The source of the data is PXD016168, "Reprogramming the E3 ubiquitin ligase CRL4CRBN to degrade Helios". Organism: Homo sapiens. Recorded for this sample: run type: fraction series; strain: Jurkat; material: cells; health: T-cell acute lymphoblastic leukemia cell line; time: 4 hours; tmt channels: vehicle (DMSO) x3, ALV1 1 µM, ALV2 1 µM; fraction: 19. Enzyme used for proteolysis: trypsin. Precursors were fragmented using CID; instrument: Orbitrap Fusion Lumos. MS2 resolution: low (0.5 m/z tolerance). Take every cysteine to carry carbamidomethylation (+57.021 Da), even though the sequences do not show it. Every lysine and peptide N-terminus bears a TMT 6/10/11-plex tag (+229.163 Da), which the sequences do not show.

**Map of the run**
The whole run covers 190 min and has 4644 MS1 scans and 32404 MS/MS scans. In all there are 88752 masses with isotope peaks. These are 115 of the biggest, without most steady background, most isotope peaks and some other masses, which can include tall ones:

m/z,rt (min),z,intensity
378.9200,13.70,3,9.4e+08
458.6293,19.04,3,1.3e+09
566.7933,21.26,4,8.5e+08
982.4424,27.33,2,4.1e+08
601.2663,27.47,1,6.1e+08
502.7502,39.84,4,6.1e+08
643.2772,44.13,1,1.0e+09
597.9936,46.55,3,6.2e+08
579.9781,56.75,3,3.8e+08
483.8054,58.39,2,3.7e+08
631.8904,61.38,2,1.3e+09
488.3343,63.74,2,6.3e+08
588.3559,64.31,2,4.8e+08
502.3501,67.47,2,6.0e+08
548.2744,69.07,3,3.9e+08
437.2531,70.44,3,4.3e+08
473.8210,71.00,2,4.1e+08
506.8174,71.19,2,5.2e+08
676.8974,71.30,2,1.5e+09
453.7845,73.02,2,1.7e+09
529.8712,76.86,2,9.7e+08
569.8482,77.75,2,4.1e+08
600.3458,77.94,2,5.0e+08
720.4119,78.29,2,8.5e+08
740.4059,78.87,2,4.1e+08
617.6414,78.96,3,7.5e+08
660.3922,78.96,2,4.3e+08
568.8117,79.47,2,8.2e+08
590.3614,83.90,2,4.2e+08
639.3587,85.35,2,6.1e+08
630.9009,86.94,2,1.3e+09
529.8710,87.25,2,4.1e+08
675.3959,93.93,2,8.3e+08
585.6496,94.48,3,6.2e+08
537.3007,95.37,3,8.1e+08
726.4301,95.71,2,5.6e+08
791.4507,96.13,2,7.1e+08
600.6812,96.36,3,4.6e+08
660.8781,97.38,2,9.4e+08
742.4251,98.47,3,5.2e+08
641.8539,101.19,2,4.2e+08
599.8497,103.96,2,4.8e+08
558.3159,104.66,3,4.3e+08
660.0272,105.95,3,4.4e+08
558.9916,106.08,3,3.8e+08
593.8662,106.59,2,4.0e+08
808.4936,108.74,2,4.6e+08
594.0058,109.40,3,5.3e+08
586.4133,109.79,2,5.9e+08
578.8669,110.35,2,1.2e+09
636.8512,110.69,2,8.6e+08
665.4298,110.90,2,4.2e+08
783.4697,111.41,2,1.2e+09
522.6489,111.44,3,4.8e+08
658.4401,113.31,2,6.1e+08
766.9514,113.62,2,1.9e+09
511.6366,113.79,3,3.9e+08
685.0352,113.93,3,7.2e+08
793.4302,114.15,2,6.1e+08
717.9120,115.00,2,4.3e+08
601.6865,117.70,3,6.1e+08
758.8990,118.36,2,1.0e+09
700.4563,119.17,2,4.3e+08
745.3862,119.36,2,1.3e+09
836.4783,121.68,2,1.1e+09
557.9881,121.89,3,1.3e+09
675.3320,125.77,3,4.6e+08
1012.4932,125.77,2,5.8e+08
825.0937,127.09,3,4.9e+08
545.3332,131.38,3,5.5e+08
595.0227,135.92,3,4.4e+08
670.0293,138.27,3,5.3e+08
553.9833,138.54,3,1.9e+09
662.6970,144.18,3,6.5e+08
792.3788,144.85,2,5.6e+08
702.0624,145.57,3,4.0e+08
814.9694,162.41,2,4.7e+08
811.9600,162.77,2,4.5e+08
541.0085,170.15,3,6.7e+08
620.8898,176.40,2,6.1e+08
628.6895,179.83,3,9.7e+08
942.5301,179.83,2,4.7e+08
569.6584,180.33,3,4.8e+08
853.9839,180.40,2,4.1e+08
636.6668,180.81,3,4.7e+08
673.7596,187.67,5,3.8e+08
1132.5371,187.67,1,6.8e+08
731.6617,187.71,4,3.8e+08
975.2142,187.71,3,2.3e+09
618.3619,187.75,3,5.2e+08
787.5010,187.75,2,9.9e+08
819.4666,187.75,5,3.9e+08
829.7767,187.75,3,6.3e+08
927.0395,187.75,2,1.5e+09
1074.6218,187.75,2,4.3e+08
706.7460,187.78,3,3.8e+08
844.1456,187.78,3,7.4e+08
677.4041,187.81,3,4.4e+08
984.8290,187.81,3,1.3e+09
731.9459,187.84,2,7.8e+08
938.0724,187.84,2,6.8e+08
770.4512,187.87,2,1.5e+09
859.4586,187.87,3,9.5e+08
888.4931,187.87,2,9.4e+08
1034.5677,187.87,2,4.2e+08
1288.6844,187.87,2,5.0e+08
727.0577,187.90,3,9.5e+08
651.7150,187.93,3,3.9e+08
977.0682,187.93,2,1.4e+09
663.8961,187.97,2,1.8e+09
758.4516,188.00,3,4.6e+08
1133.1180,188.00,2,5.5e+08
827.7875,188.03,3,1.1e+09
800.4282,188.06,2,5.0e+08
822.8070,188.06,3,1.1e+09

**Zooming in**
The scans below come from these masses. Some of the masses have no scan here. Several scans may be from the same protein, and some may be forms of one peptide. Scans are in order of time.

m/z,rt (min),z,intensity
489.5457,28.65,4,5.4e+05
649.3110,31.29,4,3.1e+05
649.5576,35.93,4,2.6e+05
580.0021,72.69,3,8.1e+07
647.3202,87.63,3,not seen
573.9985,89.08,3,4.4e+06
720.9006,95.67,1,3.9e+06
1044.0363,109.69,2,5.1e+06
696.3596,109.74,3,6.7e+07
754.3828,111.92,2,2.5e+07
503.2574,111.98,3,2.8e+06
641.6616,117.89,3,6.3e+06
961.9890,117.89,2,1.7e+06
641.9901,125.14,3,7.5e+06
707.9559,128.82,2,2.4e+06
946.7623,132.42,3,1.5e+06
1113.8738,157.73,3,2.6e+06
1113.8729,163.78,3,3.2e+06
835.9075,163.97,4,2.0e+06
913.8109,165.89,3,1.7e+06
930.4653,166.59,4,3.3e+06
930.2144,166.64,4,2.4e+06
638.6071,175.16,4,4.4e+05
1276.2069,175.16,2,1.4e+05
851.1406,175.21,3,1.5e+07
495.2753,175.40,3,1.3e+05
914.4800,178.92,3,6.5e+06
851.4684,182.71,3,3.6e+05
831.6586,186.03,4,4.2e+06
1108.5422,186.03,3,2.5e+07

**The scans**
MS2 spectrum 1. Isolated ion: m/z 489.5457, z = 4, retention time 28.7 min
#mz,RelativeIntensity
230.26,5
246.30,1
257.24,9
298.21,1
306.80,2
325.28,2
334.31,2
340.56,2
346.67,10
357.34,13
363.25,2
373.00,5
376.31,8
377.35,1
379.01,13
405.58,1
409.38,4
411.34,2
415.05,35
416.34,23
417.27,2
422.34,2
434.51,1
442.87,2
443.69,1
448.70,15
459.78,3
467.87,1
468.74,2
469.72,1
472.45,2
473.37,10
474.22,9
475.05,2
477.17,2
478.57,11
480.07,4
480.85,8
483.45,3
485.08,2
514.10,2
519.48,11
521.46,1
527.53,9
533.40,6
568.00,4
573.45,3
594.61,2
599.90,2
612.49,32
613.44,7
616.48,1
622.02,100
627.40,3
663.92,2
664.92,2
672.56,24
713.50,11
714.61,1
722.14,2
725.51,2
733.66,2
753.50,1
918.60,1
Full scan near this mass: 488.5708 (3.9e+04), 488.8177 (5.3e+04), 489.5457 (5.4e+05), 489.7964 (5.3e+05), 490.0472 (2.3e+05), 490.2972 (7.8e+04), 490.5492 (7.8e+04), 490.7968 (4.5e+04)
Candidates:
1. SVPVTPARPPPHNK (prob. 99%)
Source protein: Cell division cycle-associated protein 3 (CDCA3, Q99618)
Assignments: 622.02 [y9^2]; 415.05 [y9^3]; 612.49 [b4]; 672.56 [y10^2]; 416.34 [b2]; 448.70 [y10^3]; 357.34 [b5^2]; 519.48 [b8^2]; 713.50 [b5]; 473.37 [y2-NH3]; 527.53 [b13^3]; 257.24 [b3^2]; 376.31 [y1]; 613.44 [b4 iso1]; 568.00 [b9^2]; 573.45 [y8^2]; 627.40 [y3]; 459.78 [y6^2]; 411.34 [y5^2]; 472.45 [y2-H2O]; 722.14 [y11^2]; 417.27 [b2 iso1]; 377.35 [y1 iso1]; 714.61 [b5 iso1]

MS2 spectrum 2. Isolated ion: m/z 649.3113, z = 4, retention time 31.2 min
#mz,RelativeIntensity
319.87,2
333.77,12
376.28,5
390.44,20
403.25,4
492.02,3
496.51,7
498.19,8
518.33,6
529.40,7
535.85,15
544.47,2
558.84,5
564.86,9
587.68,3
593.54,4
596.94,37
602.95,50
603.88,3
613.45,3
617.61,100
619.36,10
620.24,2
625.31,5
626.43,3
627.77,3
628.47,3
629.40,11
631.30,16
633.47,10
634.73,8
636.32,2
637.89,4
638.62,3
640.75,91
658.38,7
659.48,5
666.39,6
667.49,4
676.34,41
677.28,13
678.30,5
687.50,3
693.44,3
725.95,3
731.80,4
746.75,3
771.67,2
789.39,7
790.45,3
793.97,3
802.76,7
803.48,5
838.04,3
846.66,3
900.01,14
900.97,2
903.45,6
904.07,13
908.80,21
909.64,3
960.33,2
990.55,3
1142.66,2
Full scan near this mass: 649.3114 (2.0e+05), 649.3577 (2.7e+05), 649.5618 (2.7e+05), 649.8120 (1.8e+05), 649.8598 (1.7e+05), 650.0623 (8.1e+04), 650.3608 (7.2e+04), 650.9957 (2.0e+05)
Candidates:
1. NGQHLPDM[Oxidation]HSELSNLGTDNNR (prob. 99%)
Source protein: E3 ubiquitin-protein ligase RNF6 (RNF6, Q9Y252)
Assignments: 640.75 [b15^3]; 602.95 [b14^3]; 676.34 [y6]; 908.80 [y16^2]; 390.44 [b5^2]; 535.85 [b12^3]; 677.28 [y6 iso1]; 333.77 [b4^2]; 629.40 [b9-H2O^2]; 619.36 [y5]; 564.86 [b13^3]; 789.39 [y7]; 529.40 [b3]; 666.39 [b4]; 518.33 [y4]; 403.25 [y3]; 790.45 [y7 iso1]; 990.55 [y9]; 620.24 [y5 iso1]

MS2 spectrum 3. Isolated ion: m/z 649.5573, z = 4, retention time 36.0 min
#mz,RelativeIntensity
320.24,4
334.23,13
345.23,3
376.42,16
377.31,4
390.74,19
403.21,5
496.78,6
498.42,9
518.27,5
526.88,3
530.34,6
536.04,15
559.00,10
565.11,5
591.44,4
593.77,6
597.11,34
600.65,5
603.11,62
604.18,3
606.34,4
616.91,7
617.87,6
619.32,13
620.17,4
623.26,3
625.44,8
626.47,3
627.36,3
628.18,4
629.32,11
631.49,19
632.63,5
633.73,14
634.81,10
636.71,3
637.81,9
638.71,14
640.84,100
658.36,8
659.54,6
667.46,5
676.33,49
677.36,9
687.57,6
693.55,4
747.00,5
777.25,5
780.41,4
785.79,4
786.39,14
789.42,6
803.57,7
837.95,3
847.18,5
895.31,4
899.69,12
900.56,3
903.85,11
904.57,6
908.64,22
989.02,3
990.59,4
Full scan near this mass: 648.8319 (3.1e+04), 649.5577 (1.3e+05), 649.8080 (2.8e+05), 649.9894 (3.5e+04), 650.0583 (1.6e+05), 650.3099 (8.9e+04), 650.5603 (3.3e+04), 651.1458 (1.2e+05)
Against scan 2, this peptide measures about 0.98 Da heavier. Recurring here: scan 2's b15^3, y3, y4, y5, y6, y7, y9 and y16^2.
Candidates:
1. N[Deamidated]GQHLPDM[Oxidation]HSELSNLGTDNNR (prob. 95%)
Source protein: E3 ubiquitin-protein ligase RNF6 (RNF6, Q9Y252)
Assignments: 640.84 [b15^3]; 603.11 [b14^3]; 676.33 [y6]; 908.64 [y16^2]; 390.74 [b5^2]; 638.71 [b9^2]; 334.23 [b4^2]; 619.32 [y5]; 903.85 [b14^2]; 498.42 [b11^3]; 677.36 [y6 iso1]; 658.36 [y6-H2O]; 803.57 [b12^2]; 616.91 [y11^2]; 789.42 [y7]; 530.34 [b3]; 667.46 [b4]; 518.27 [y4]; 403.21 [y3]; 747.00 [b11^2]; 780.41 [b5]; 620.17 [y5 iso1]; 990.59 [y9]; 345.23 [b1]; 989.02 [b16^2]

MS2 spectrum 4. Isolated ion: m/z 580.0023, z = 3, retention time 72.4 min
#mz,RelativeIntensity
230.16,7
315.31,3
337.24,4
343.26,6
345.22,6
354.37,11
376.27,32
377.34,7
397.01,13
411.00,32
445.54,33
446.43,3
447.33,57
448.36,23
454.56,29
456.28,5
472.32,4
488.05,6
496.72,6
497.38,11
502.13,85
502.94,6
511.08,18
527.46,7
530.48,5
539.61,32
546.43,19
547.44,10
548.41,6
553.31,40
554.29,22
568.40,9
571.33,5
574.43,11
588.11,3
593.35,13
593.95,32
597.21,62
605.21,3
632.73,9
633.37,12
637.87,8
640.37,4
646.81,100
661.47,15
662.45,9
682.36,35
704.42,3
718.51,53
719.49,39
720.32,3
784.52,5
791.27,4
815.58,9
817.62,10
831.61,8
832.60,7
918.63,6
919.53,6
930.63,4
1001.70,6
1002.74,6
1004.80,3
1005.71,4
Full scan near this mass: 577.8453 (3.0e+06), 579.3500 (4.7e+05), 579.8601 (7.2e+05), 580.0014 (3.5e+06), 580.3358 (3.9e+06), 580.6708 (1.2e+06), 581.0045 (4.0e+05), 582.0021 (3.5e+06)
Candidates:
1. GEHPGLSIGDVAK (prob. 99%)
Source protein: High mobility group protein B1 (HMGB1, P09429) (or a close relative)
Assignments: 646.81 [b11^2]; 597.21 [b10^2]; 447.33 [y2]; 718.51 [y5]; 553.31 [b3]; 682.36 [b12^2]; 376.27 [y1]; 539.61 [b9^2]; 411.00 [b6^2]; 454.56 [b7^2]; 448.36 [y2 iso1]; 546.43 [y3]; 511.08 [b8^2]; 661.47 [y4]; 593.35 [y10^2]; 633.37 [b4-NH3]; 354.37 [b5^2]; 831.61 [y6]; 377.34 [y1 iso1]; 918.63 [y7]

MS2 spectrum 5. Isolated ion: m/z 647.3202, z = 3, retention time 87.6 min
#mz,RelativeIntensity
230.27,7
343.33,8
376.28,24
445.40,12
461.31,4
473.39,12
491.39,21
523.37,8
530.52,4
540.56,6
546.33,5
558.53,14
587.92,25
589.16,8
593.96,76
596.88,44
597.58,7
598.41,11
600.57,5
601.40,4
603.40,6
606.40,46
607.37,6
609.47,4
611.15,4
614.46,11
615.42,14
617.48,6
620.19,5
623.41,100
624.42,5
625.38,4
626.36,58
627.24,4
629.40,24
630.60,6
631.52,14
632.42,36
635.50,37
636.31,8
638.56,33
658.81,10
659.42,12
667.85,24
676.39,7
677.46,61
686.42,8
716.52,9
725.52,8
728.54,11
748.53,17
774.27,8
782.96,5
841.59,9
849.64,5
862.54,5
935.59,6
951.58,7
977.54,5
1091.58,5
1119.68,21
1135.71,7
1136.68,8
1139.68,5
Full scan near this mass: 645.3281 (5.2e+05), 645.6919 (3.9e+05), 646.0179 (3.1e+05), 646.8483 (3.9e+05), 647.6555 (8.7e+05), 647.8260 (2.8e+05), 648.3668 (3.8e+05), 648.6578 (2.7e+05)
Candidates:
1. LGEM[Oxidation]WN[Deamidated]NTAADDK (prob. 80%)
2. LGEM[Oxidation]WNN[Deamidated]TAADDK (prob. 10%)
The peaks do not settle the modification site.
Source protein: High mobility group protein B1 (HMGB1, P09429) (or a close relative)
Assignments (best match): 623.41 [b9-H2O^2]; 677.46 [y4]; 606.40 [y3]; 596.88 [b8^2]; 632.42 [b9^2]; 587.92 [b8-H2O^2]; 376.28 [y1]; 667.85 [b10^2]; 491.39 [y2]; 748.53 [y5]; 473.39 [y2-H2O or y7-H2O^2]; 658.81 [b10-H2O^2]; 716.52 [b11-H2O^2]; 725.52 [b11^2]; 343.33 [b1]; 676.39 [b4]; 607.37 [y3 iso1]; 849.64 [y6]; 782.96 [b12^2]; 1091.58 [b7]; 546.33 [b7^2]; 862.54 [b5]; 977.54 [b6]

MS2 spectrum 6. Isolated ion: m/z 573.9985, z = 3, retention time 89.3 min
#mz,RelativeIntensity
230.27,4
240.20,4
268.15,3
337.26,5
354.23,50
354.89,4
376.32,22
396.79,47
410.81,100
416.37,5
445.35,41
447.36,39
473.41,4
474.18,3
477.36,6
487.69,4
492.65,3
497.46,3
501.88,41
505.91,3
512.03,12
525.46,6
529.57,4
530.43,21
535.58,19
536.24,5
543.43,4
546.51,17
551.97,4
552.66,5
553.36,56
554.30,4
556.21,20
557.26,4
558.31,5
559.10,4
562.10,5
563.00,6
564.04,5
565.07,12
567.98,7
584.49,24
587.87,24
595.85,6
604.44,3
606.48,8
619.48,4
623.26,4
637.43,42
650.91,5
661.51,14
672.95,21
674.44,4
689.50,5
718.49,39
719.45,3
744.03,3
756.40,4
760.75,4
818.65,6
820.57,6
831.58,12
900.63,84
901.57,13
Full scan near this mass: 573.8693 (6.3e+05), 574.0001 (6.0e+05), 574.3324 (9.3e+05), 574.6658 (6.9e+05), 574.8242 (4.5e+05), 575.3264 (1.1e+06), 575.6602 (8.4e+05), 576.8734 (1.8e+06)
Relative to scan 4, this peptide measures about 18.01 Da lighter. Recurring here: scan 4's b5^2, b6^2, y1, y2, y3, y4, y5 and y6. Moved by the same mass, divided by the ion's charge: that scan's b7^2 to 445.35, b8^2 to 501.88, b9^2 to 530.43, b10^2 to 587.87, b11^2 to 637.43.
Candidates:
1. GEHPGLS[Dehydrated]IGDVAK (prob. 90%)
Source protein: High mobility group protein B1 (HMGB1, P09429) (or a close relative)
Assignments: 410.81 [b6^2]; 900.63 [y7]; 553.36 [b3]; 354.23 [b5^2]; 637.43 [b11^2]; 445.35 [b7^2]; 501.88 [b8^2]; 447.36 [y2]; 718.49 [y5]; 587.87 [b10^2]; 584.49 [y10^2]; 376.32 [y1]; 672.95 [b12^2]; 530.43 [b9^2]; 546.51 [y3]; 661.51 [y4]; 901.57 [y7 iso1]; 831.58 [y6]; 820.57 [b6]; 554.30 [b3 iso1]; 719.45 [y5 iso1]

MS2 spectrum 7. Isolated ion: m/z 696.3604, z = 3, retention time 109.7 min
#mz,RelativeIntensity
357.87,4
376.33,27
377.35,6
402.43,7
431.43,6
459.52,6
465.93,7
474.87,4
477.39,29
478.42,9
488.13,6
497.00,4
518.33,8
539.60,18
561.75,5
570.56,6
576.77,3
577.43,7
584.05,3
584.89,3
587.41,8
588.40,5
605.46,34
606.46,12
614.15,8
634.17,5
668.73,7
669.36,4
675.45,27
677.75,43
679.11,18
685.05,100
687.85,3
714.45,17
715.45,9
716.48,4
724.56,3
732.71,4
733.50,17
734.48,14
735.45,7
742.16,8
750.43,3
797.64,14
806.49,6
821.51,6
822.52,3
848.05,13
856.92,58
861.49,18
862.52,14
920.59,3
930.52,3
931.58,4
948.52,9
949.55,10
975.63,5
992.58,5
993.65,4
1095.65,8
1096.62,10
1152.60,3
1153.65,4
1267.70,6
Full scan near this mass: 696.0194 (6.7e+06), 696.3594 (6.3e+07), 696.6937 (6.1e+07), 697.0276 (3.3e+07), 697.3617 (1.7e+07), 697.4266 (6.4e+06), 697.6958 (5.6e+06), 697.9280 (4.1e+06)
Candidates:
1. CQPVFSFGNSEQTK (prob. 99%)
Source protein: Nuclear pore complex protein Nup153 (NUP153, P49790)
Assignments: 677.75 [b10^2]; 605.46 [y3]; 477.39 [y2]; 376.33 [y1]; 861.49 [b5]; 539.60 [b7-H2O^2]; 714.45 [b4]; 734.48 [y4]; 606.46 [y3 iso1]; 948.52 [b6]; 478.42 [y2 iso1]; 715.45 [b4 iso1]; 614.15 [y9^2]; 518.33 [b2]; 1095.65 [b7]; 587.41 [a3 or y3-H2O]; 735.45 [y4 iso1]; 570.56 [y8^2]; 377.35 [y1 iso1]; 821.51 [y5]; 992.58 [y7]; 931.58 [b6-NH3]; 497.00 [y7^2]; 822.52 [y5 iso1]; 1152.60 [b8]; 920.59 [a6]; 930.52 [b6-H2O]

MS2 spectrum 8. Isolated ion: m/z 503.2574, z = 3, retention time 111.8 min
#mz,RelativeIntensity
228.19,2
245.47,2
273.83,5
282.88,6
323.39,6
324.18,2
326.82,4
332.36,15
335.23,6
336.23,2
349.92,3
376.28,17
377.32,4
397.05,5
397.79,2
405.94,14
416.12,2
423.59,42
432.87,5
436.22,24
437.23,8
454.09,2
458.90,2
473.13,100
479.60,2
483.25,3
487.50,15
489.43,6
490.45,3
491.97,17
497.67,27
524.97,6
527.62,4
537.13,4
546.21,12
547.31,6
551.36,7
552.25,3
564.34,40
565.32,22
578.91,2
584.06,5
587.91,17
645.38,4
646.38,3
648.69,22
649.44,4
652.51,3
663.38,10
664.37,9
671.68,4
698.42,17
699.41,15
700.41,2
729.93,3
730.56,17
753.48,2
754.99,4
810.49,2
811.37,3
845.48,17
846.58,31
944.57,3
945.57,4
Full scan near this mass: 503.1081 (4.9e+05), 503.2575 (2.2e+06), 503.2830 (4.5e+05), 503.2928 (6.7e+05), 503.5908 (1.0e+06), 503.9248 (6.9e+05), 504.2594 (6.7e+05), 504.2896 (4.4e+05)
Candidates:
1. SYAFFVQTCR (prob. 99%)
Source protein: High mobility group protein B1 (HMGB1, P09429) (or a close relative)
Assignments: 473.13 [b6^2]; 423.59 [b5^2]; 564.34 [y4]; 497.67 [prec-H2O^3]; 436.22 [y3]; 845.48 [b5]; 698.42 [b4]; 332.36 [y5^2]; 405.94 [y6^2]; 546.21 [y4-H2O]; 663.38 [y5]; 437.23 [y3 iso1]; 551.36 [b3]; 335.23 [y2]; 645.38 [y5-H2O]; 552.25 [b3 iso1]; 944.57 [b6]; 810.49 [y6]

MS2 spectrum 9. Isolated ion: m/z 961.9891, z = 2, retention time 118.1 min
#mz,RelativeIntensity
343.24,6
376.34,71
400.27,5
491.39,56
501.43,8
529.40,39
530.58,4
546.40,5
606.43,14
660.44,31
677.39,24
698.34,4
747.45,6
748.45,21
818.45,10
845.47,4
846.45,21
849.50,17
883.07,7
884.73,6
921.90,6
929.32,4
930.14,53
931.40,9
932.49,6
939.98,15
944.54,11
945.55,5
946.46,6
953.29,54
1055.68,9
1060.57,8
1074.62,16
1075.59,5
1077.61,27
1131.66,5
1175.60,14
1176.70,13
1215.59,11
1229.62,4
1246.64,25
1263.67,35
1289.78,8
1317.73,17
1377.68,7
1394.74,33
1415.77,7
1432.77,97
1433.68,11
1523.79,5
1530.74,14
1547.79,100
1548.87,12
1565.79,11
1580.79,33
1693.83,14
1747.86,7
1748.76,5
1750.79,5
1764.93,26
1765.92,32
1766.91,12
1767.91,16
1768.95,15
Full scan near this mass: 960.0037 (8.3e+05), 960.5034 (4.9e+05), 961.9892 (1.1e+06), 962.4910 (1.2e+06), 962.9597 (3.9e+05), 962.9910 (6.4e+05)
Candidates:
1. LGEMWNNTAADDK (prob. 99%)
Source protein: High mobility group protein B1 (HMGB1, P09429) (or a close relative)
Assignments: 1547.79 [b12]; 1432.77 [b11]; 376.34 [y1]; 491.39 [y2]; 953.29 [prec-H2O^2]; 529.40 [b3]; 1263.67 [y9]; 1580.79 [y12]; 1394.74 [y10]; 660.44 [b4]; 1077.61 [y8]; 1246.64 [b9]; 677.39 [y4]; 846.45 [b5]; 748.45 [y5]; 1317.73 [b10]; 849.50 [y6]; 1074.62 [b7]; 1530.74 [b12-NH3]; 606.43 [y3]; 1175.60 [b8]; 1548.87 [b12 iso1]; 1433.68 [b11 iso1]; 818.45 [a5]; 1060.57 [y8-NH3]; 1289.78 [a10]; 501.43 [a3]; 1415.77 [b11-NH3]; 1377.68 [y10-NH3]; 343.24 [b1]; 946.46 [y7-NH3]; 1523.79 [y11]; 1075.59 [b7 iso1]; 400.27 [b2]; 1229.62 [b9-NH3]; 530.58 [b3 iso1]

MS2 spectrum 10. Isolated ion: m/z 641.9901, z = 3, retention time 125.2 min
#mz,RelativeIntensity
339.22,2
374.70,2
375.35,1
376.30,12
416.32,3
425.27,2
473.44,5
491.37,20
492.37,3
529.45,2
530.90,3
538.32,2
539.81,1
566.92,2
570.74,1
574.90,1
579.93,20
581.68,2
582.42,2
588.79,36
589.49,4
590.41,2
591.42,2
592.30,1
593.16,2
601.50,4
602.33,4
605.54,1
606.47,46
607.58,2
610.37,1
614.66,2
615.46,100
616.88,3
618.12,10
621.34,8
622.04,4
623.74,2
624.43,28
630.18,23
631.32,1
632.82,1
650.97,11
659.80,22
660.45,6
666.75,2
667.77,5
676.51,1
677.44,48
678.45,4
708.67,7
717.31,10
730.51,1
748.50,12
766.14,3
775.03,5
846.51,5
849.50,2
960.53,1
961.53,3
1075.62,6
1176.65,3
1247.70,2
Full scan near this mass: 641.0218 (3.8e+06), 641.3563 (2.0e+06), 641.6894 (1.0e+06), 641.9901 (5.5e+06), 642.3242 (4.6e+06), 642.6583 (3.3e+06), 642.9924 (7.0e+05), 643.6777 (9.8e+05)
Against scan 9, the neutral mass is about 0.98 Da heavier. Recurring here: scan 9's b5, y1, y2, y3, y4, y5 and y6.
Candidates:
1. LGEMWN[Deamidated]NTAADDK (prob. 55%)
2. LGEMWNN[Deamidated]TAADDK (prob. 40%)
The peaks do not settle the modification site.
Source protein: High mobility group protein B1 (HMGB1, P09429) (or a close relative)
Assignments (best match): 615.46 [b9-H2O^2]; 677.44 [y4]; 606.47 [y3]; 588.79 [b8^2]; 659.80 [b10^2]; 491.37 [y2]; 579.93 [b8-H2O^2]; 376.30 [y1]; 748.50 [y5]; 650.97 [b10-H2O^2]; 717.31 [b11^2]; 1075.62 [b7]; 846.51 [b5]; 775.03 [b12^2]; 678.45 [y4 iso1]; 1176.65 [b8]; 416.32 [y6-H2O^2]; 961.53 [b6]; 492.37 [y2 iso1]; 530.90 [y8-H2O^2]; 374.70 [y5^2]; 607.58 [y3 iso1]; 538.32 [b7^2]; 1247.70 [b9]; 849.50 [y6]

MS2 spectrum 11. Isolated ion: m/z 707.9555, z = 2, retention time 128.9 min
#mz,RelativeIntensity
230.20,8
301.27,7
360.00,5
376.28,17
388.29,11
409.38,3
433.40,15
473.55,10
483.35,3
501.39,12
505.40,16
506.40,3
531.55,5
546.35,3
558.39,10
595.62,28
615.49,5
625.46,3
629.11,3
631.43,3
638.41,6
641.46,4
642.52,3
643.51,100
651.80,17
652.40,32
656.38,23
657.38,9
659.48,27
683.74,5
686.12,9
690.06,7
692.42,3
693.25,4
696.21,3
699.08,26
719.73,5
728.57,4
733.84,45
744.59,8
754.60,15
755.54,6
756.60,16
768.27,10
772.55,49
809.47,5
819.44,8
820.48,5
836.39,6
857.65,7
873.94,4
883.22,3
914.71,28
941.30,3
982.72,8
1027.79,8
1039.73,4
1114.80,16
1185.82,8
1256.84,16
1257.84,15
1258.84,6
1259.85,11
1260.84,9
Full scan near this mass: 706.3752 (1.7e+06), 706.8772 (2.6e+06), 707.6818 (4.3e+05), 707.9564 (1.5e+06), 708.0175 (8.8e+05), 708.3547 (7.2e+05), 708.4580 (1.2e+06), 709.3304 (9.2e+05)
Candidates:
1. ASLGTLPLGK (prob. 99%)
Source protein: Triple functional domain protein (TRIO, O75962)
Assignments: 643.51 [y4]; 772.55 [b6]; 914.71 [y7]; 659.48 [b5]; 699.08 [prec-H2O^2]; 376.28 [y1]; 756.60 [y5]; 1114.80 [y9]; 505.40 [y8-H2O^2]; 754.60 [b6-H2O]; 433.40 [y2]; 501.39 [b3]; 388.29 [b2]; 558.39 [b4]; 744.59 [a6]; 1027.79 [y8]; 982.72 [b8]; 857.65 [y6]; 301.27 [b1]; 641.46 [b5-H2O]; 1039.73 [b9]; 631.43 [a5]; 483.35 [b3-H2O]; 546.35 [y3]; 625.46 [y4-H2O]

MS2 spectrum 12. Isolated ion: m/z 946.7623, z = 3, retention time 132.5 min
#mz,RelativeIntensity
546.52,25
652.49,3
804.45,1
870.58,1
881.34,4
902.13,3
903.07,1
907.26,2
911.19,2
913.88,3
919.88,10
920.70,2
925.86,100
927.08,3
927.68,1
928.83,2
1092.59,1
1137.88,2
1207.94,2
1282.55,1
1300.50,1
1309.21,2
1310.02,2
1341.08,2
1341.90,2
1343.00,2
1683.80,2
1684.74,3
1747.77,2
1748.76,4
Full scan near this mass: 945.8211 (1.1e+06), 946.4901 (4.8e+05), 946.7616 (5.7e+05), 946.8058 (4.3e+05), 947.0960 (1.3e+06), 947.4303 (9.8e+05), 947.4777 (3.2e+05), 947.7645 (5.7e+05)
Candidates: not identified

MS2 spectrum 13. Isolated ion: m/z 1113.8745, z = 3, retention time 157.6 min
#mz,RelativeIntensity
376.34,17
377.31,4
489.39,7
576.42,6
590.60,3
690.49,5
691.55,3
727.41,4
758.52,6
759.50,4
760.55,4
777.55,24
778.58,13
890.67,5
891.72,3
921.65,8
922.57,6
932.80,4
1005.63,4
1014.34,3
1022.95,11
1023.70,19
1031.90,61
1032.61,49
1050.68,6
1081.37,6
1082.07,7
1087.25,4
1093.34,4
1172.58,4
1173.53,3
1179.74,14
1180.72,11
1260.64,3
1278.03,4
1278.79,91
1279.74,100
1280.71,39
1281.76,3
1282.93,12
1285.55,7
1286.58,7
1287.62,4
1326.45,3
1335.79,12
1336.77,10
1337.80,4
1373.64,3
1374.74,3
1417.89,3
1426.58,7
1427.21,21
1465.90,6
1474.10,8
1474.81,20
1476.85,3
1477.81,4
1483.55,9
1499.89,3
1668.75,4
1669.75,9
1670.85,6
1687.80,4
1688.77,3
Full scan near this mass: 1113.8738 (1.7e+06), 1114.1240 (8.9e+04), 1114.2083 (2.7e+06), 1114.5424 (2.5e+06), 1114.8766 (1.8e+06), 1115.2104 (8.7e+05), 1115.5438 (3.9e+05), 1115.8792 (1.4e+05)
Candidates:
1. LAEGSAYEEVPTSM[Oxidation]MYSENDISNSIK (prob. 55%)
2. LAEGSAYEEVPTSMM[Oxidation]YSENDISNSIK (prob. 45%)
The peaks do not settle the modification site.
Source protein: 1-phosphatidylinositol 4,5-bisphosphate phosphodiesterase gamma-1 (PLCG1, P19174)
Assignments (best match): 1278.79 [b10]; 1031.90 [y16^2]; 1032.61 [b8-H2O]; 777.55 [y5]; 376.34 [y1]; 1179.74 [b9]; 778.58 [y5 iso1]; 1282.93 [y20-H2O^2]; 1335.79 [y10]; 1180.72 [b9 iso1]; 1022.95 [y16-H2O^2 or y16-NH3^2]; 1336.77 [y10 iso1]; 489.39 [y2]; 1081.37 [y17^2]; 576.42 [y3]; 1050.68 [b8]; 758.52 [b6]; 890.67 [y6]; 690.49 [y4]; 377.31 [y1 iso1]; 1005.63 [y7]; 932.80 [y14^2]; 891.72 [y6 iso1]; 1260.64 [b10-H2O]; 1476.85 [b12]

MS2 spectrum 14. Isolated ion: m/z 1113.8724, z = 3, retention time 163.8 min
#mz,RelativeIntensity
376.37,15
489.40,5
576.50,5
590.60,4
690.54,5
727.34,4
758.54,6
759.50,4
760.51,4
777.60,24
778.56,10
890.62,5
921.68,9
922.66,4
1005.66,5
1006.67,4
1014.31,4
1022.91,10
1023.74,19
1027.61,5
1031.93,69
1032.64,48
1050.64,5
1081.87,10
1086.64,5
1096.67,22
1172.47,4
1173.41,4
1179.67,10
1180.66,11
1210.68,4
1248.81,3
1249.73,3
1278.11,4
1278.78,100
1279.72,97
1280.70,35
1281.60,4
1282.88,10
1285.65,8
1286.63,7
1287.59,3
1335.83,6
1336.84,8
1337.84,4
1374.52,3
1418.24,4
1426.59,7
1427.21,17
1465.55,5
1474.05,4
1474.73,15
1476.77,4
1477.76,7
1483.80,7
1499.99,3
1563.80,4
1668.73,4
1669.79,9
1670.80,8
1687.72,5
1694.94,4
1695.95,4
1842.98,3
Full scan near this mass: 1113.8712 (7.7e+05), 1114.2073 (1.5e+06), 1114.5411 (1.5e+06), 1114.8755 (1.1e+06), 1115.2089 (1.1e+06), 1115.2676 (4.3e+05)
Candidates:
1. LAEGSAYEEVPTSMM[Oxidation]YSENDISNSIK (prob. 70%)
2. LAEGSAYEEVPTSM[Oxidation]MYSENDISNSIK (prob. 30%)
The peaks do not settle the modification site.
Source protein: 1-phosphatidylinositol 4,5-bisphosphate phosphodiesterase gamma-1 (PLCG1, P19174)
Assignments (best match): 1278.78 [b10]; 1279.72 [b10 iso1]; 1031.93 [y16^2]; 1032.64 [b8-H2O]; 777.60 [y5]; 376.37 [y1]; 1022.91 [y16-H2O^2 or y16-NH3^2]; 1179.67 [b9]; 778.56 [y5 iso1]; 921.68 [b7 or b15^2]; 1335.83 [y10]; 758.54 [b6]; 489.40 [y2]; 890.62 [y6]; 690.54 [y4]; 576.50 [y3]; 1005.66 [y7]; 1050.64 [b8]; 1476.77 [b12]; 760.51 [y5-NH3]; 1695.95 [b14 iso1]; 1694.94 [b14]; 1563.80 [b13]; 1006.67 [y7 iso1]; 1248.81 [y9]

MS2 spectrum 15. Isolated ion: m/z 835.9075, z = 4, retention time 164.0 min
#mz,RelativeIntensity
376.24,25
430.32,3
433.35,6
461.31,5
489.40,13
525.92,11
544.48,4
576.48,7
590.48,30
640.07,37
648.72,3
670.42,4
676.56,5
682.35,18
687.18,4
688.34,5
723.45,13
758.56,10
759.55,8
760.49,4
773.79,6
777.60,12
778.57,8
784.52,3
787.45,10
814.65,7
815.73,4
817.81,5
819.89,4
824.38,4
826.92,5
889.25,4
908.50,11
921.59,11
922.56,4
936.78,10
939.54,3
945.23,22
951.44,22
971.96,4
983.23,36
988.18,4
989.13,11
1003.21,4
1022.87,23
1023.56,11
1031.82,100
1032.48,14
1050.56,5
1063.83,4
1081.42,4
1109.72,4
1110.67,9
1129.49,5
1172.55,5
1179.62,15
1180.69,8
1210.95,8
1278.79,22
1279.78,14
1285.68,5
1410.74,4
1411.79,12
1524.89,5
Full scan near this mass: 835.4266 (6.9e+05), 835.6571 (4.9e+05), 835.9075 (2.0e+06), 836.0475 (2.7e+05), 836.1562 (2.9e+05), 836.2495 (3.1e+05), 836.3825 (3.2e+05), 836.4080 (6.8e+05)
Candidates:
1. LAEGSAYEEVPTSM[Oxidation]MYSENDISNSIK picked at isotope +1 (prob. 55%)
2. LAEGSAYEEVPTSMM[Oxidation]YSENDISNSIK picked at isotope +1 (prob. 40%)
The peaks do not settle the modification site.
Source protein: 1-phosphatidylinositol 4,5-bisphosphate phosphodiesterase gamma-1 (PLCG1, P19174)
Assignments (best match): 1031.82 [y16^2]; 640.07 [b10^2]; 983.23 [y15^2]; 590.48 [b9^2]; 376.24 [y1]; 1278.79 [b10]; 1179.62 [b9]; 1279.78 [b10 iso1]; 489.40 [y2]; 777.60 [y5]; 525.92 [b8^2]; 921.59 [b7]; 758.56 [b6]; 1180.69 [b9 iso1]; 778.57 [y5 iso1]; 576.48 [y3]; 1050.56 [b8]; 889.25 [y13^2]; 922.56 [b7 iso1]; 1003.21 [b16^2]

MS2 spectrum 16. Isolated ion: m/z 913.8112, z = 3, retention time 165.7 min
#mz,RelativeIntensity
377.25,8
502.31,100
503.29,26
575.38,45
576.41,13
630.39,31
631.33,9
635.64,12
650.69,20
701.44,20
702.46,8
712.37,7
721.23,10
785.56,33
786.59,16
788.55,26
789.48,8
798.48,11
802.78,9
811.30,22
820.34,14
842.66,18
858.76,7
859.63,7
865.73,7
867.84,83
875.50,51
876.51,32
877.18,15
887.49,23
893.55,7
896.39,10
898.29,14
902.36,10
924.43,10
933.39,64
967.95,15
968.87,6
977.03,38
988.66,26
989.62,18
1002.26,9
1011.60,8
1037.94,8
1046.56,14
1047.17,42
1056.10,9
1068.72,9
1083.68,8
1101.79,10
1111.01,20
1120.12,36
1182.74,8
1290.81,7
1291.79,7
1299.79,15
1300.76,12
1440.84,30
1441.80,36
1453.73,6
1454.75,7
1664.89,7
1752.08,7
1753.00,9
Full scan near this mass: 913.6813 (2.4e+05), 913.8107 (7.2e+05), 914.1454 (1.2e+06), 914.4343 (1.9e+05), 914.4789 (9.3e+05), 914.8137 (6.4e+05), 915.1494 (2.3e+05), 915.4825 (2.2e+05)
Candidates:
1. FPTPLGPENSGNPTLLSSAQPETR (prob. 99%)
Source protein: Protein phosphatase 1 regulatory subunit 15B (PPP1R15B, Q5SWA1)
Assignments: 502.31 [y4]; 867.84 [b15-H2O^2]; 933.39 [b16^2]; 875.50 [y8]; 575.38 [b3]; 785.56 [b5]; 630.39 [y5]; 1440.84 [b12]; 988.66 [y9]; 503.29 [y4 iso1]; 788.55 [y7]; 650.69 [y12^2]; 701.44 [y6]; 989.62 [y9 iso1]; 842.66 [b6]; 786.59 [b5 iso1]; 1299.79 [y12]; 820.34 [b14^2]; 1046.56 [b19-H2O^2]; 576.41 [b3 iso1]; 1300.76 [y12 iso1]; 635.64 [b10^2]; 1101.79 [y10]; 721.23 [b12^2]; 1753.00 [b15 iso1]; 1068.72 [b8]; 631.33 [y5 iso1]; 377.25 [b1]; 702.46 [y6 iso1]; 789.48 [y7 iso1]; 1182.74 [b9]; 1083.68 [y10-H2O]; 1752.08 [b15]; 1454.75 [y14-NH3 iso1]; 1453.73 [y14-NH3]

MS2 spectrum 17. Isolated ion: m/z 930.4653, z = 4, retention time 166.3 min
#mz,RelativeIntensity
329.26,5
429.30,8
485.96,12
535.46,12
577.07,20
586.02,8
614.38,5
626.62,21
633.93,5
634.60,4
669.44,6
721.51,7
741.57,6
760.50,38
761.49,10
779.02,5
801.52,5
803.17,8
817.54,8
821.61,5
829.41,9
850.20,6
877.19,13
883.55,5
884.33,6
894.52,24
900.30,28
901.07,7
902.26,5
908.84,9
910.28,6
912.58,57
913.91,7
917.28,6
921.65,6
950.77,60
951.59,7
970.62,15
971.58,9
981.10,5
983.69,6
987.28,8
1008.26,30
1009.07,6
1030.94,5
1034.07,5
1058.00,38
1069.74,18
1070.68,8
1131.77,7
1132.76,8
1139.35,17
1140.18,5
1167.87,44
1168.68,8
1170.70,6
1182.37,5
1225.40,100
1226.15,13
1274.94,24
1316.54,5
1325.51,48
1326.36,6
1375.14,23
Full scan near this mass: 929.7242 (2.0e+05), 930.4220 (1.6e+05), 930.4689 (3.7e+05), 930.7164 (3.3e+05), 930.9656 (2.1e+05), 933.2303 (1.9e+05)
Candidates:
1. VPSSCPIVTVDGYVDPSGGDRFCLGQLSNVHR picked at isotope +1 (prob. 50%)
2. VPSSCPIVTVDGYVDPSGGDRFCLGQLSN[Deamidated]VHR (prob. 30%)
3. VPSSCPIVTVDGYVDPSGGDRFCLGQ[Deamidated]LSNVHR (prob. 10%)
The extra dalton could be deamidation or an isotope peak.
Source protein: Mothers against decapentaplegic homolog 4 (SMAD4, Q13485)
Assignments (best match): 1225.40 [y22^2]; 950.77 [y17^2]; 1325.51 [y24^2]; 1167.87 [y21^2]; 1058.00 [y19^2]; 760.50 [b5]; 1008.26 [y18^2]; 1274.94 [y23^2]; 1375.14 [y25^2]; 1069.74 [b8]; 1139.35 [y20^2]; 970.62 [b7]; 485.96 [b7^2]; 535.46 [b8^2]; 761.49 [b5 iso1]; 971.58 [b7 iso1]; 803.17 [b13^2]; 987.28 [y27^3]; 586.02 [b9^2]; 1070.68 [b8 iso1]; 1170.70 [b9]; 329.26 [b1]; 801.52 [y13^2]

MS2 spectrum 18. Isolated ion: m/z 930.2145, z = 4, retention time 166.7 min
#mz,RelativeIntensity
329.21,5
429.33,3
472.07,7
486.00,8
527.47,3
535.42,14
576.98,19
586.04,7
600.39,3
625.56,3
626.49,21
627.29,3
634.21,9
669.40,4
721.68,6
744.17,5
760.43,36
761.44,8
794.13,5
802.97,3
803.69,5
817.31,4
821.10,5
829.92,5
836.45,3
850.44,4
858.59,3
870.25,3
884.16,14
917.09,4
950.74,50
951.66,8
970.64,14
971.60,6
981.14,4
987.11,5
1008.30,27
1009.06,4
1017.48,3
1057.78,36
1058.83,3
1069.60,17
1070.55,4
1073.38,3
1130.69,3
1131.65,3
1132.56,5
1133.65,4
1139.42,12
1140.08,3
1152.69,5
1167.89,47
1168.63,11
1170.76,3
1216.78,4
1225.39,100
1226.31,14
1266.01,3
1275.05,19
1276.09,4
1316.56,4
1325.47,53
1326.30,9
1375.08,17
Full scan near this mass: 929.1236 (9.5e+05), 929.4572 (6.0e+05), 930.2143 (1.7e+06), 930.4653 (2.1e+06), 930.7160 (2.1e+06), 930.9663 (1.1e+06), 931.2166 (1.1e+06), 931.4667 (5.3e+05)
Candidates:
1. VPSSCPIVTVDGYVDPSGGDRFCLGQLSNVHR (prob. 90%)
Source protein: Mothers against decapentaplegic homolog 4 (SMAD4, Q13485)
Assignments: 1225.39 [y22^2]; 1325.47 [y24^2]; 950.74 [y17^2]; 1167.89 [y21^2]; 1057.78 [y19^2]; 760.43 [b5]; 1008.30 [y18^2]; 1275.05 [y23^2]; 1069.60 [b8]; 1375.08 [y25^2]; 970.64 [b7]; 535.42 [b8^2]; 884.16 [y24^3]; 1139.42 [y20^2]; 634.21 [y17^3]; 486.00 [b7^2]; 761.44 [b5 iso1]; 971.60 [b7 iso1]; 329.21 [b1]; 1152.69 [b9-H2O]; 829.92 [y14^2]; 1070.55 [b8 iso1]; 836.45 [y7-NH3]; 858.59 [y15^2]; 600.39 [b4]; 1170.76 [b9]

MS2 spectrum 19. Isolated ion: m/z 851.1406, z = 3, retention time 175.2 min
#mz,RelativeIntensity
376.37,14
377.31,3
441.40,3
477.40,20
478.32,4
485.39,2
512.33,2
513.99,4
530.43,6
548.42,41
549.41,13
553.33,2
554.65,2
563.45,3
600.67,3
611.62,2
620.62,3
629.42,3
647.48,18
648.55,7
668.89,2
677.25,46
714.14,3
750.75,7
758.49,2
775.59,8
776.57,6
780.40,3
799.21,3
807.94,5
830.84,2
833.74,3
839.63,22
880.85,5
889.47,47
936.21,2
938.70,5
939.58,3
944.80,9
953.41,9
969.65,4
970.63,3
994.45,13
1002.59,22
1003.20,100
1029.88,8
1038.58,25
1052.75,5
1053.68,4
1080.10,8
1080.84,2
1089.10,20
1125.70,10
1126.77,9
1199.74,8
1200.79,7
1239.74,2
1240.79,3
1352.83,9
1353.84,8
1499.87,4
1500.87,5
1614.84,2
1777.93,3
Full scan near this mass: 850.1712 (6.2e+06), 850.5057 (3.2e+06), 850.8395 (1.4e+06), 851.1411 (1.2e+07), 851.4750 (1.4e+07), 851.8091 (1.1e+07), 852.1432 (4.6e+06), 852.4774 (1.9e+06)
Candidates:
1. LGVNNNQGVNIFNYQVATK (prob. 99%)
Source protein: Rabankyrin-5 (ANKFY1, Q9P2R3)
Assignments: 889.47 [b14^2]; 677.25 [b11^2]; 548.42 [y3]; 1002.59 [b16^2]; 477.40 [y2]; 647.48 [y4]; 376.37 [y1]; 549.41 [y3 iso1]; 1125.70 [b9]; 953.41 [b15^2]; 1126.77 [b9 iso1]; 1352.83 [b11]; 775.59 [y5]; 1353.84 [b11 iso1]; 1199.74 [y8]; 1200.79 [y8 iso1]; 648.55 [y4 iso1]; 530.43 [y3-H2O]; 938.70 [y6]; 1052.75 [y7]; 478.32 [y2 iso1]; 969.65 [b7]; 1053.68 [y7 iso1]; 1499.87 [b12]; 939.58 [y6 iso1]; 563.45 [b9^2]; 970.63 [b7 iso1]; 629.42 [y4-H2O]; 620.62 [b10^2]; 714.14 [y10^2]; 377.31 [y1 iso1]; 1239.74 [b10]; 758.49 [y5-NH3]

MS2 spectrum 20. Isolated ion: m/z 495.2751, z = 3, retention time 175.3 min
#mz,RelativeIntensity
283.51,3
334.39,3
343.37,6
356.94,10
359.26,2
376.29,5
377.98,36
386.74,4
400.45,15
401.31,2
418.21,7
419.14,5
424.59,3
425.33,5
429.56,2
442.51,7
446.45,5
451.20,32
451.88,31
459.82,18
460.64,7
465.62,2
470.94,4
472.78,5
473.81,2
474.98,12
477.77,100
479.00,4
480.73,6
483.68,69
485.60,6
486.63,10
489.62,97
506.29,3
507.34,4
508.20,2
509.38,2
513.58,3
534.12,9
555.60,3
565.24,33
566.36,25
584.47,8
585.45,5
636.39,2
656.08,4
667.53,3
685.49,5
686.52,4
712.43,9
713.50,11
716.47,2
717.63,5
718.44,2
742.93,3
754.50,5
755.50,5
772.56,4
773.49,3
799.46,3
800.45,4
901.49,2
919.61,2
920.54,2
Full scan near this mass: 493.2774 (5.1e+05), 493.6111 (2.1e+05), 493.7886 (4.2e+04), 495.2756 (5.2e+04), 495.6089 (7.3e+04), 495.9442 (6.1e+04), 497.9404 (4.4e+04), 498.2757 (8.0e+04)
Candidates:
1. LGLATSFFNER (prob. 99%)
Source protein: ATP-dependent RNA helicase DDX3X (DDX3X, O00571)
Assignments: 489.62 [prec-H2O^3]; 377.98 [b6-H2O^2]; 565.24 [y4]; 451.20 [y7^2]; 400.45 [y6^2 or b2]; 356.94 [y5^2]; 486.63 [y8^2]; 534.12 [b8^2 or y9-H2O^2]; 712.43 [y5]; 584.47 [b4]; 418.21 [y3]; 685.49 [b5]; 772.56 [b6]; 799.46 [y6]; 919.61 [b7]

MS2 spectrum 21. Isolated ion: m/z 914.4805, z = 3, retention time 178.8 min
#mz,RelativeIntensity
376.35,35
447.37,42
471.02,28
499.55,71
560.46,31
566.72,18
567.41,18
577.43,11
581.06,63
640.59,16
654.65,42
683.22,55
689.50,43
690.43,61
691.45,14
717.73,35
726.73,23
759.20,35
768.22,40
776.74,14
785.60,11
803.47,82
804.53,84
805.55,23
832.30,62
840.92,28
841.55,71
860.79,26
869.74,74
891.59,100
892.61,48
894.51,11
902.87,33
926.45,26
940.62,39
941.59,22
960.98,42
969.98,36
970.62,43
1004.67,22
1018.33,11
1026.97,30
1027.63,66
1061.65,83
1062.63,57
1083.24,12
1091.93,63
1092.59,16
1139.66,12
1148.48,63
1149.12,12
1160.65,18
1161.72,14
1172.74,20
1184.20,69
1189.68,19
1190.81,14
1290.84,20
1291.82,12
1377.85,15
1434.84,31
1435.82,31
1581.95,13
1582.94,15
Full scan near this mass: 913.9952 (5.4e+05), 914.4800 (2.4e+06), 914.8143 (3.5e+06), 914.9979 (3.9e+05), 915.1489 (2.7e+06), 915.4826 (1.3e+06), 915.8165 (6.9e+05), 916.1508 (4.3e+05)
Candidates:
1. DMTLIHGYFGSTQGLSDELAK (prob. 99%)
Source protein: Exocyst complex component 3 (EXOC3, O60645)
Assignments: 891.59 [y6]; 804.53 [y5]; 1061.65 [y8]; 803.47 [b5]; 869.74 [b14^2]; 499.55 [b7^2]; 581.06 [b8^2]; 1091.93 [b18^2]; 1148.48 [b19^2]; 690.43 [b4]; 1062.63 [y8 iso1]; 683.22 [b10^2]; 892.61 [y6 iso1]; 689.50 [y4]; 654.65 [b9^2]; 447.37 [y2]; 940.62 [b6]; 969.98 [y16^2 or b16^2]; 376.35 [y1]; 1435.82 [y12 iso1]; 1434.84 [y12]; 560.46 [y3]; 1026.97 [b17^2 or y17^2]; 840.92 [b13^2]; 471.02 [b6^2]; 926.45 [b15^2]; 726.73 [b11^2]; 805.55 [y5 iso1]; 941.59 [b6 iso1]; 1004.67 [y7]; 1172.74 [y9-NH3]; 1290.84 [y10]; 1189.68 [y9]; 1160.65 [b8]; 1582.94 [y13 iso1]; 1377.85 [y11]; 1161.72 [b8 iso1]; 1190.81 [y9 iso1]; 776.74 [b12^2]; 691.45 [b4 iso1]; 1581.95 [y13]; 1291.82 [y10 iso1]; 1083.24 [y18^2]; 577.43 [b3]

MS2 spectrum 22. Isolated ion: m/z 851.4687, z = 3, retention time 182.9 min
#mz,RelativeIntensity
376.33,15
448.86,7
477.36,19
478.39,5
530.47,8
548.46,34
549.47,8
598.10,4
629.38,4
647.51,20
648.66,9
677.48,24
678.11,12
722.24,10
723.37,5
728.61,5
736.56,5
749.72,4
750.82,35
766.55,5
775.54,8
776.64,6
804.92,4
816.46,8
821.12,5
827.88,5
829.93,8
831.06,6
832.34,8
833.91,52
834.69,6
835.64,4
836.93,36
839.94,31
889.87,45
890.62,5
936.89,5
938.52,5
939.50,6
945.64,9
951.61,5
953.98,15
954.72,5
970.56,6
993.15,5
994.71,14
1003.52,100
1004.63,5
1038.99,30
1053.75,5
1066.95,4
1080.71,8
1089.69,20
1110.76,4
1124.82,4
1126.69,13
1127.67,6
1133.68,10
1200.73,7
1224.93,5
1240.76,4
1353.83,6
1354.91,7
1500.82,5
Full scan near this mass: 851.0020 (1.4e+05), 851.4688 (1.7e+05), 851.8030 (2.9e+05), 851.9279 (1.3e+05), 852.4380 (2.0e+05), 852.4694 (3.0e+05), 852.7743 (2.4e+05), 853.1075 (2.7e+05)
Candidates:
1. LGVNN[Deamidated]NQGVNIFNYQVATK (prob. 40%)
2. LGVN[Deamidated]NNQGVNIFNYQVATK (prob. 35%)
3. LGVNNN[Deamidated]QGVNIFNYQVATK (prob. 10%)
4. LGVNNNQ[Deamidated]GVNIFNYQVATK (prob. 5%)
The peaks do not settle the modification site.
Source protein: Rabankyrin-5 (ANKFY1, Q9P2R3)
Assignments (best match): 1003.52 [b16^2]; 889.87 [b14^2]; 750.82 [b12^2]; 548.46 [y3]; 1038.99 [b17^2]; 677.48 [b11^2]; 647.51 [y4]; 477.36 [y2]; 953.98 [b15^2]; 376.33 [y1]; 1126.69 [b9]; 648.66 [y4 iso1]; 775.54 [y5]; 549.47 [y3 iso1]; 530.47 [y3-H2O]; 1127.67 [b9 iso1]; 1353.83 [b11]; 478.39 [y2 iso1]; 938.52 [y6]; 1500.82 [b12]; 728.61 [b5]; 629.38 [y4-H2O]; 1240.76 [b10]

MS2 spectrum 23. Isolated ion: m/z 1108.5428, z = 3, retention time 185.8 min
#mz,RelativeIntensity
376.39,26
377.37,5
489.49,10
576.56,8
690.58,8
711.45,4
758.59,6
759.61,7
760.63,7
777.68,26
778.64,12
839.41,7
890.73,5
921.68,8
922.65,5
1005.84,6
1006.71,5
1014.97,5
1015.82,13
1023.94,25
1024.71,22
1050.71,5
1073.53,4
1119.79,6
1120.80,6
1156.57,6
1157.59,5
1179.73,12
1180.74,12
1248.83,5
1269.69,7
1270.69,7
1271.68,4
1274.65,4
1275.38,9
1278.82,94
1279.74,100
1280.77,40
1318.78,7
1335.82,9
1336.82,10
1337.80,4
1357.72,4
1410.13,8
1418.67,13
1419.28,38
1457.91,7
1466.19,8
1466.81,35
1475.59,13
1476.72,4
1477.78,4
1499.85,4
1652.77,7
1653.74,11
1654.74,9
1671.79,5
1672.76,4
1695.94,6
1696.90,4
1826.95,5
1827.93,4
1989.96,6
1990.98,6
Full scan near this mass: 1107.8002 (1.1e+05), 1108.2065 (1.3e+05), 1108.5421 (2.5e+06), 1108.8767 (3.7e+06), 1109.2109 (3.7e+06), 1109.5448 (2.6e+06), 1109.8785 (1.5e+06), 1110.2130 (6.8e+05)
Candidates:
1. LAEGSAYEEVPTSMMYSENDISNSIK (prob. 99%)
Source protein: 1-phosphatidylinositol 4,5-bisphosphate phosphodiesterase gamma-1 (PLCG1, P19174)
Assignments: 1278.82 [b10]; 777.68 [y5]; 376.39 [y1]; 1023.94 [y16^2]; 1179.73 [b9]; 778.64 [y5 iso1]; 489.49 [y2]; 1335.82 [y10]; 690.58 [y4]; 921.68 [b7]; 576.56 [y3]; 760.63 [y5-NH3]; 759.61 [y5-H2O]; 1318.78 [y10-NH3]; 1119.79 [y8]; 758.59 [b6]; 1120.80 [y8 iso1]; 1005.84 [y7]; 890.73 [y6]; 377.37 [y1 iso1]; 922.65 [b7 iso1]; 1248.83 [y9]; 1050.71 [b8]

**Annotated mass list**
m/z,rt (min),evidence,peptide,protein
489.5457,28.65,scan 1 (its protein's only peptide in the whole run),SVPVTPARPPPHNK,CDCA3 (rests on one peptide)
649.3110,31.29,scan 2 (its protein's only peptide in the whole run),NGQHLPDM[Oxidation]HSELSNLGTDNNR,RNF6 (rests on one peptide)
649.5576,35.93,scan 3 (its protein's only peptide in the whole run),N[Deamidated]GQHLPDM[Oxidation]HSELSNLGTDNNR,RNF6 (rests on one peptide)
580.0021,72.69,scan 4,GEHPGLSIGDVAK,HMGB1 (or a close relative)
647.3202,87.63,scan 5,LGEM[Oxidation]WN[Deamidated]NTAADDK (site uncertain),HMGB1 (or a close relative)
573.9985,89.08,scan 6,GEHPGLS[Dehydrated]IGDVAK,HMGB1 (or a close relative)
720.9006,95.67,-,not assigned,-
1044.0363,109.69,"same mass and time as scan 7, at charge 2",CQPVFSFGNSEQTK,NUP153
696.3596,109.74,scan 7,CQPVFSFGNSEQTK,NUP153
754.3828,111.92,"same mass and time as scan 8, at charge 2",SYAFFVQTCR,HMGB1 (or a close relative)
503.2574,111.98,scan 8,SYAFFVQTCR,HMGB1 (or a close relative)
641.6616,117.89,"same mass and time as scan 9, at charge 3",LGEMWNNTAADDK,HMGB1 (or a close relative)
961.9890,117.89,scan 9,LGEMWNNTAADDK,HMGB1 (or a close relative)
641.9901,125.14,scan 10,LGEMWN[Deamidated]NTAADDK (site uncertain),HMGB1 (or a close relative)
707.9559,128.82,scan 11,ASLGTLPLGK,TRIO
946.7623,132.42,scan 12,not assigned,-
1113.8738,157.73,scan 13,LAEGSAYEEVPTSM[Oxidation]MYSENDISNSIK (site uncertain),PLCG1
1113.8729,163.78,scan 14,LAEGSAYEEVPTSMM[Oxidation]YSENDISNSIK (site uncertain),PLCG1
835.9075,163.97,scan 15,LAEGSAYEEVPTSM[Oxidation]MYSENDISNSIK picked at isotope +1 (site uncertain),PLCG1
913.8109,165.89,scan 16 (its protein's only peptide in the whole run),FPTPLGPENSGNPTLLSSAQPETR,PPP1R15B (rests on one peptide)
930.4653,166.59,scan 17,VPSSCPIVTVDGYVDPSGGDRFCLGQLSNVHR picked at isotope +1 (uncertain),SMAD4
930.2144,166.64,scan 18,VPSSCPIVTVDGYVDPSGGDRFCLGQLSNVHR,SMAD4
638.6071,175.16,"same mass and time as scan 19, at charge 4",LGVNNNQGVNIFNYQVATK,ANKFY1
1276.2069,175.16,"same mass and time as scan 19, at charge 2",LGVNNNQGVNIFNYQVATK,ANKFY1
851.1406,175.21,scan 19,LGVNNNQGVNIFNYQVATK,ANKFY1
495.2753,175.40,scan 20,LGLATSFFNER,DDX3X
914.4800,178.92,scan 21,DMTLIHGYFGSTQGLSDELAK,EXOC3
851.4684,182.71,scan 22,LGVNN[Deamidated]NQGVNIFNYQVATK (site uncertain),ANKFY1
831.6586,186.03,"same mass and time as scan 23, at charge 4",LAEGSAYEEVPTSMMYSENDISNSIK,PLCG1
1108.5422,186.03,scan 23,LAEGSAYEEVPTSMMYSENDISNSIK,PLCG1

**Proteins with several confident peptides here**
- Scans 4, 5, 6, 8, 9 and 10: 3 peptides of High mobility group protein B1 (HMGB1, P09429). These scans cover residues 15-24, 115-127 and 129-141 of its 215 residues. Each could also come from a close relative.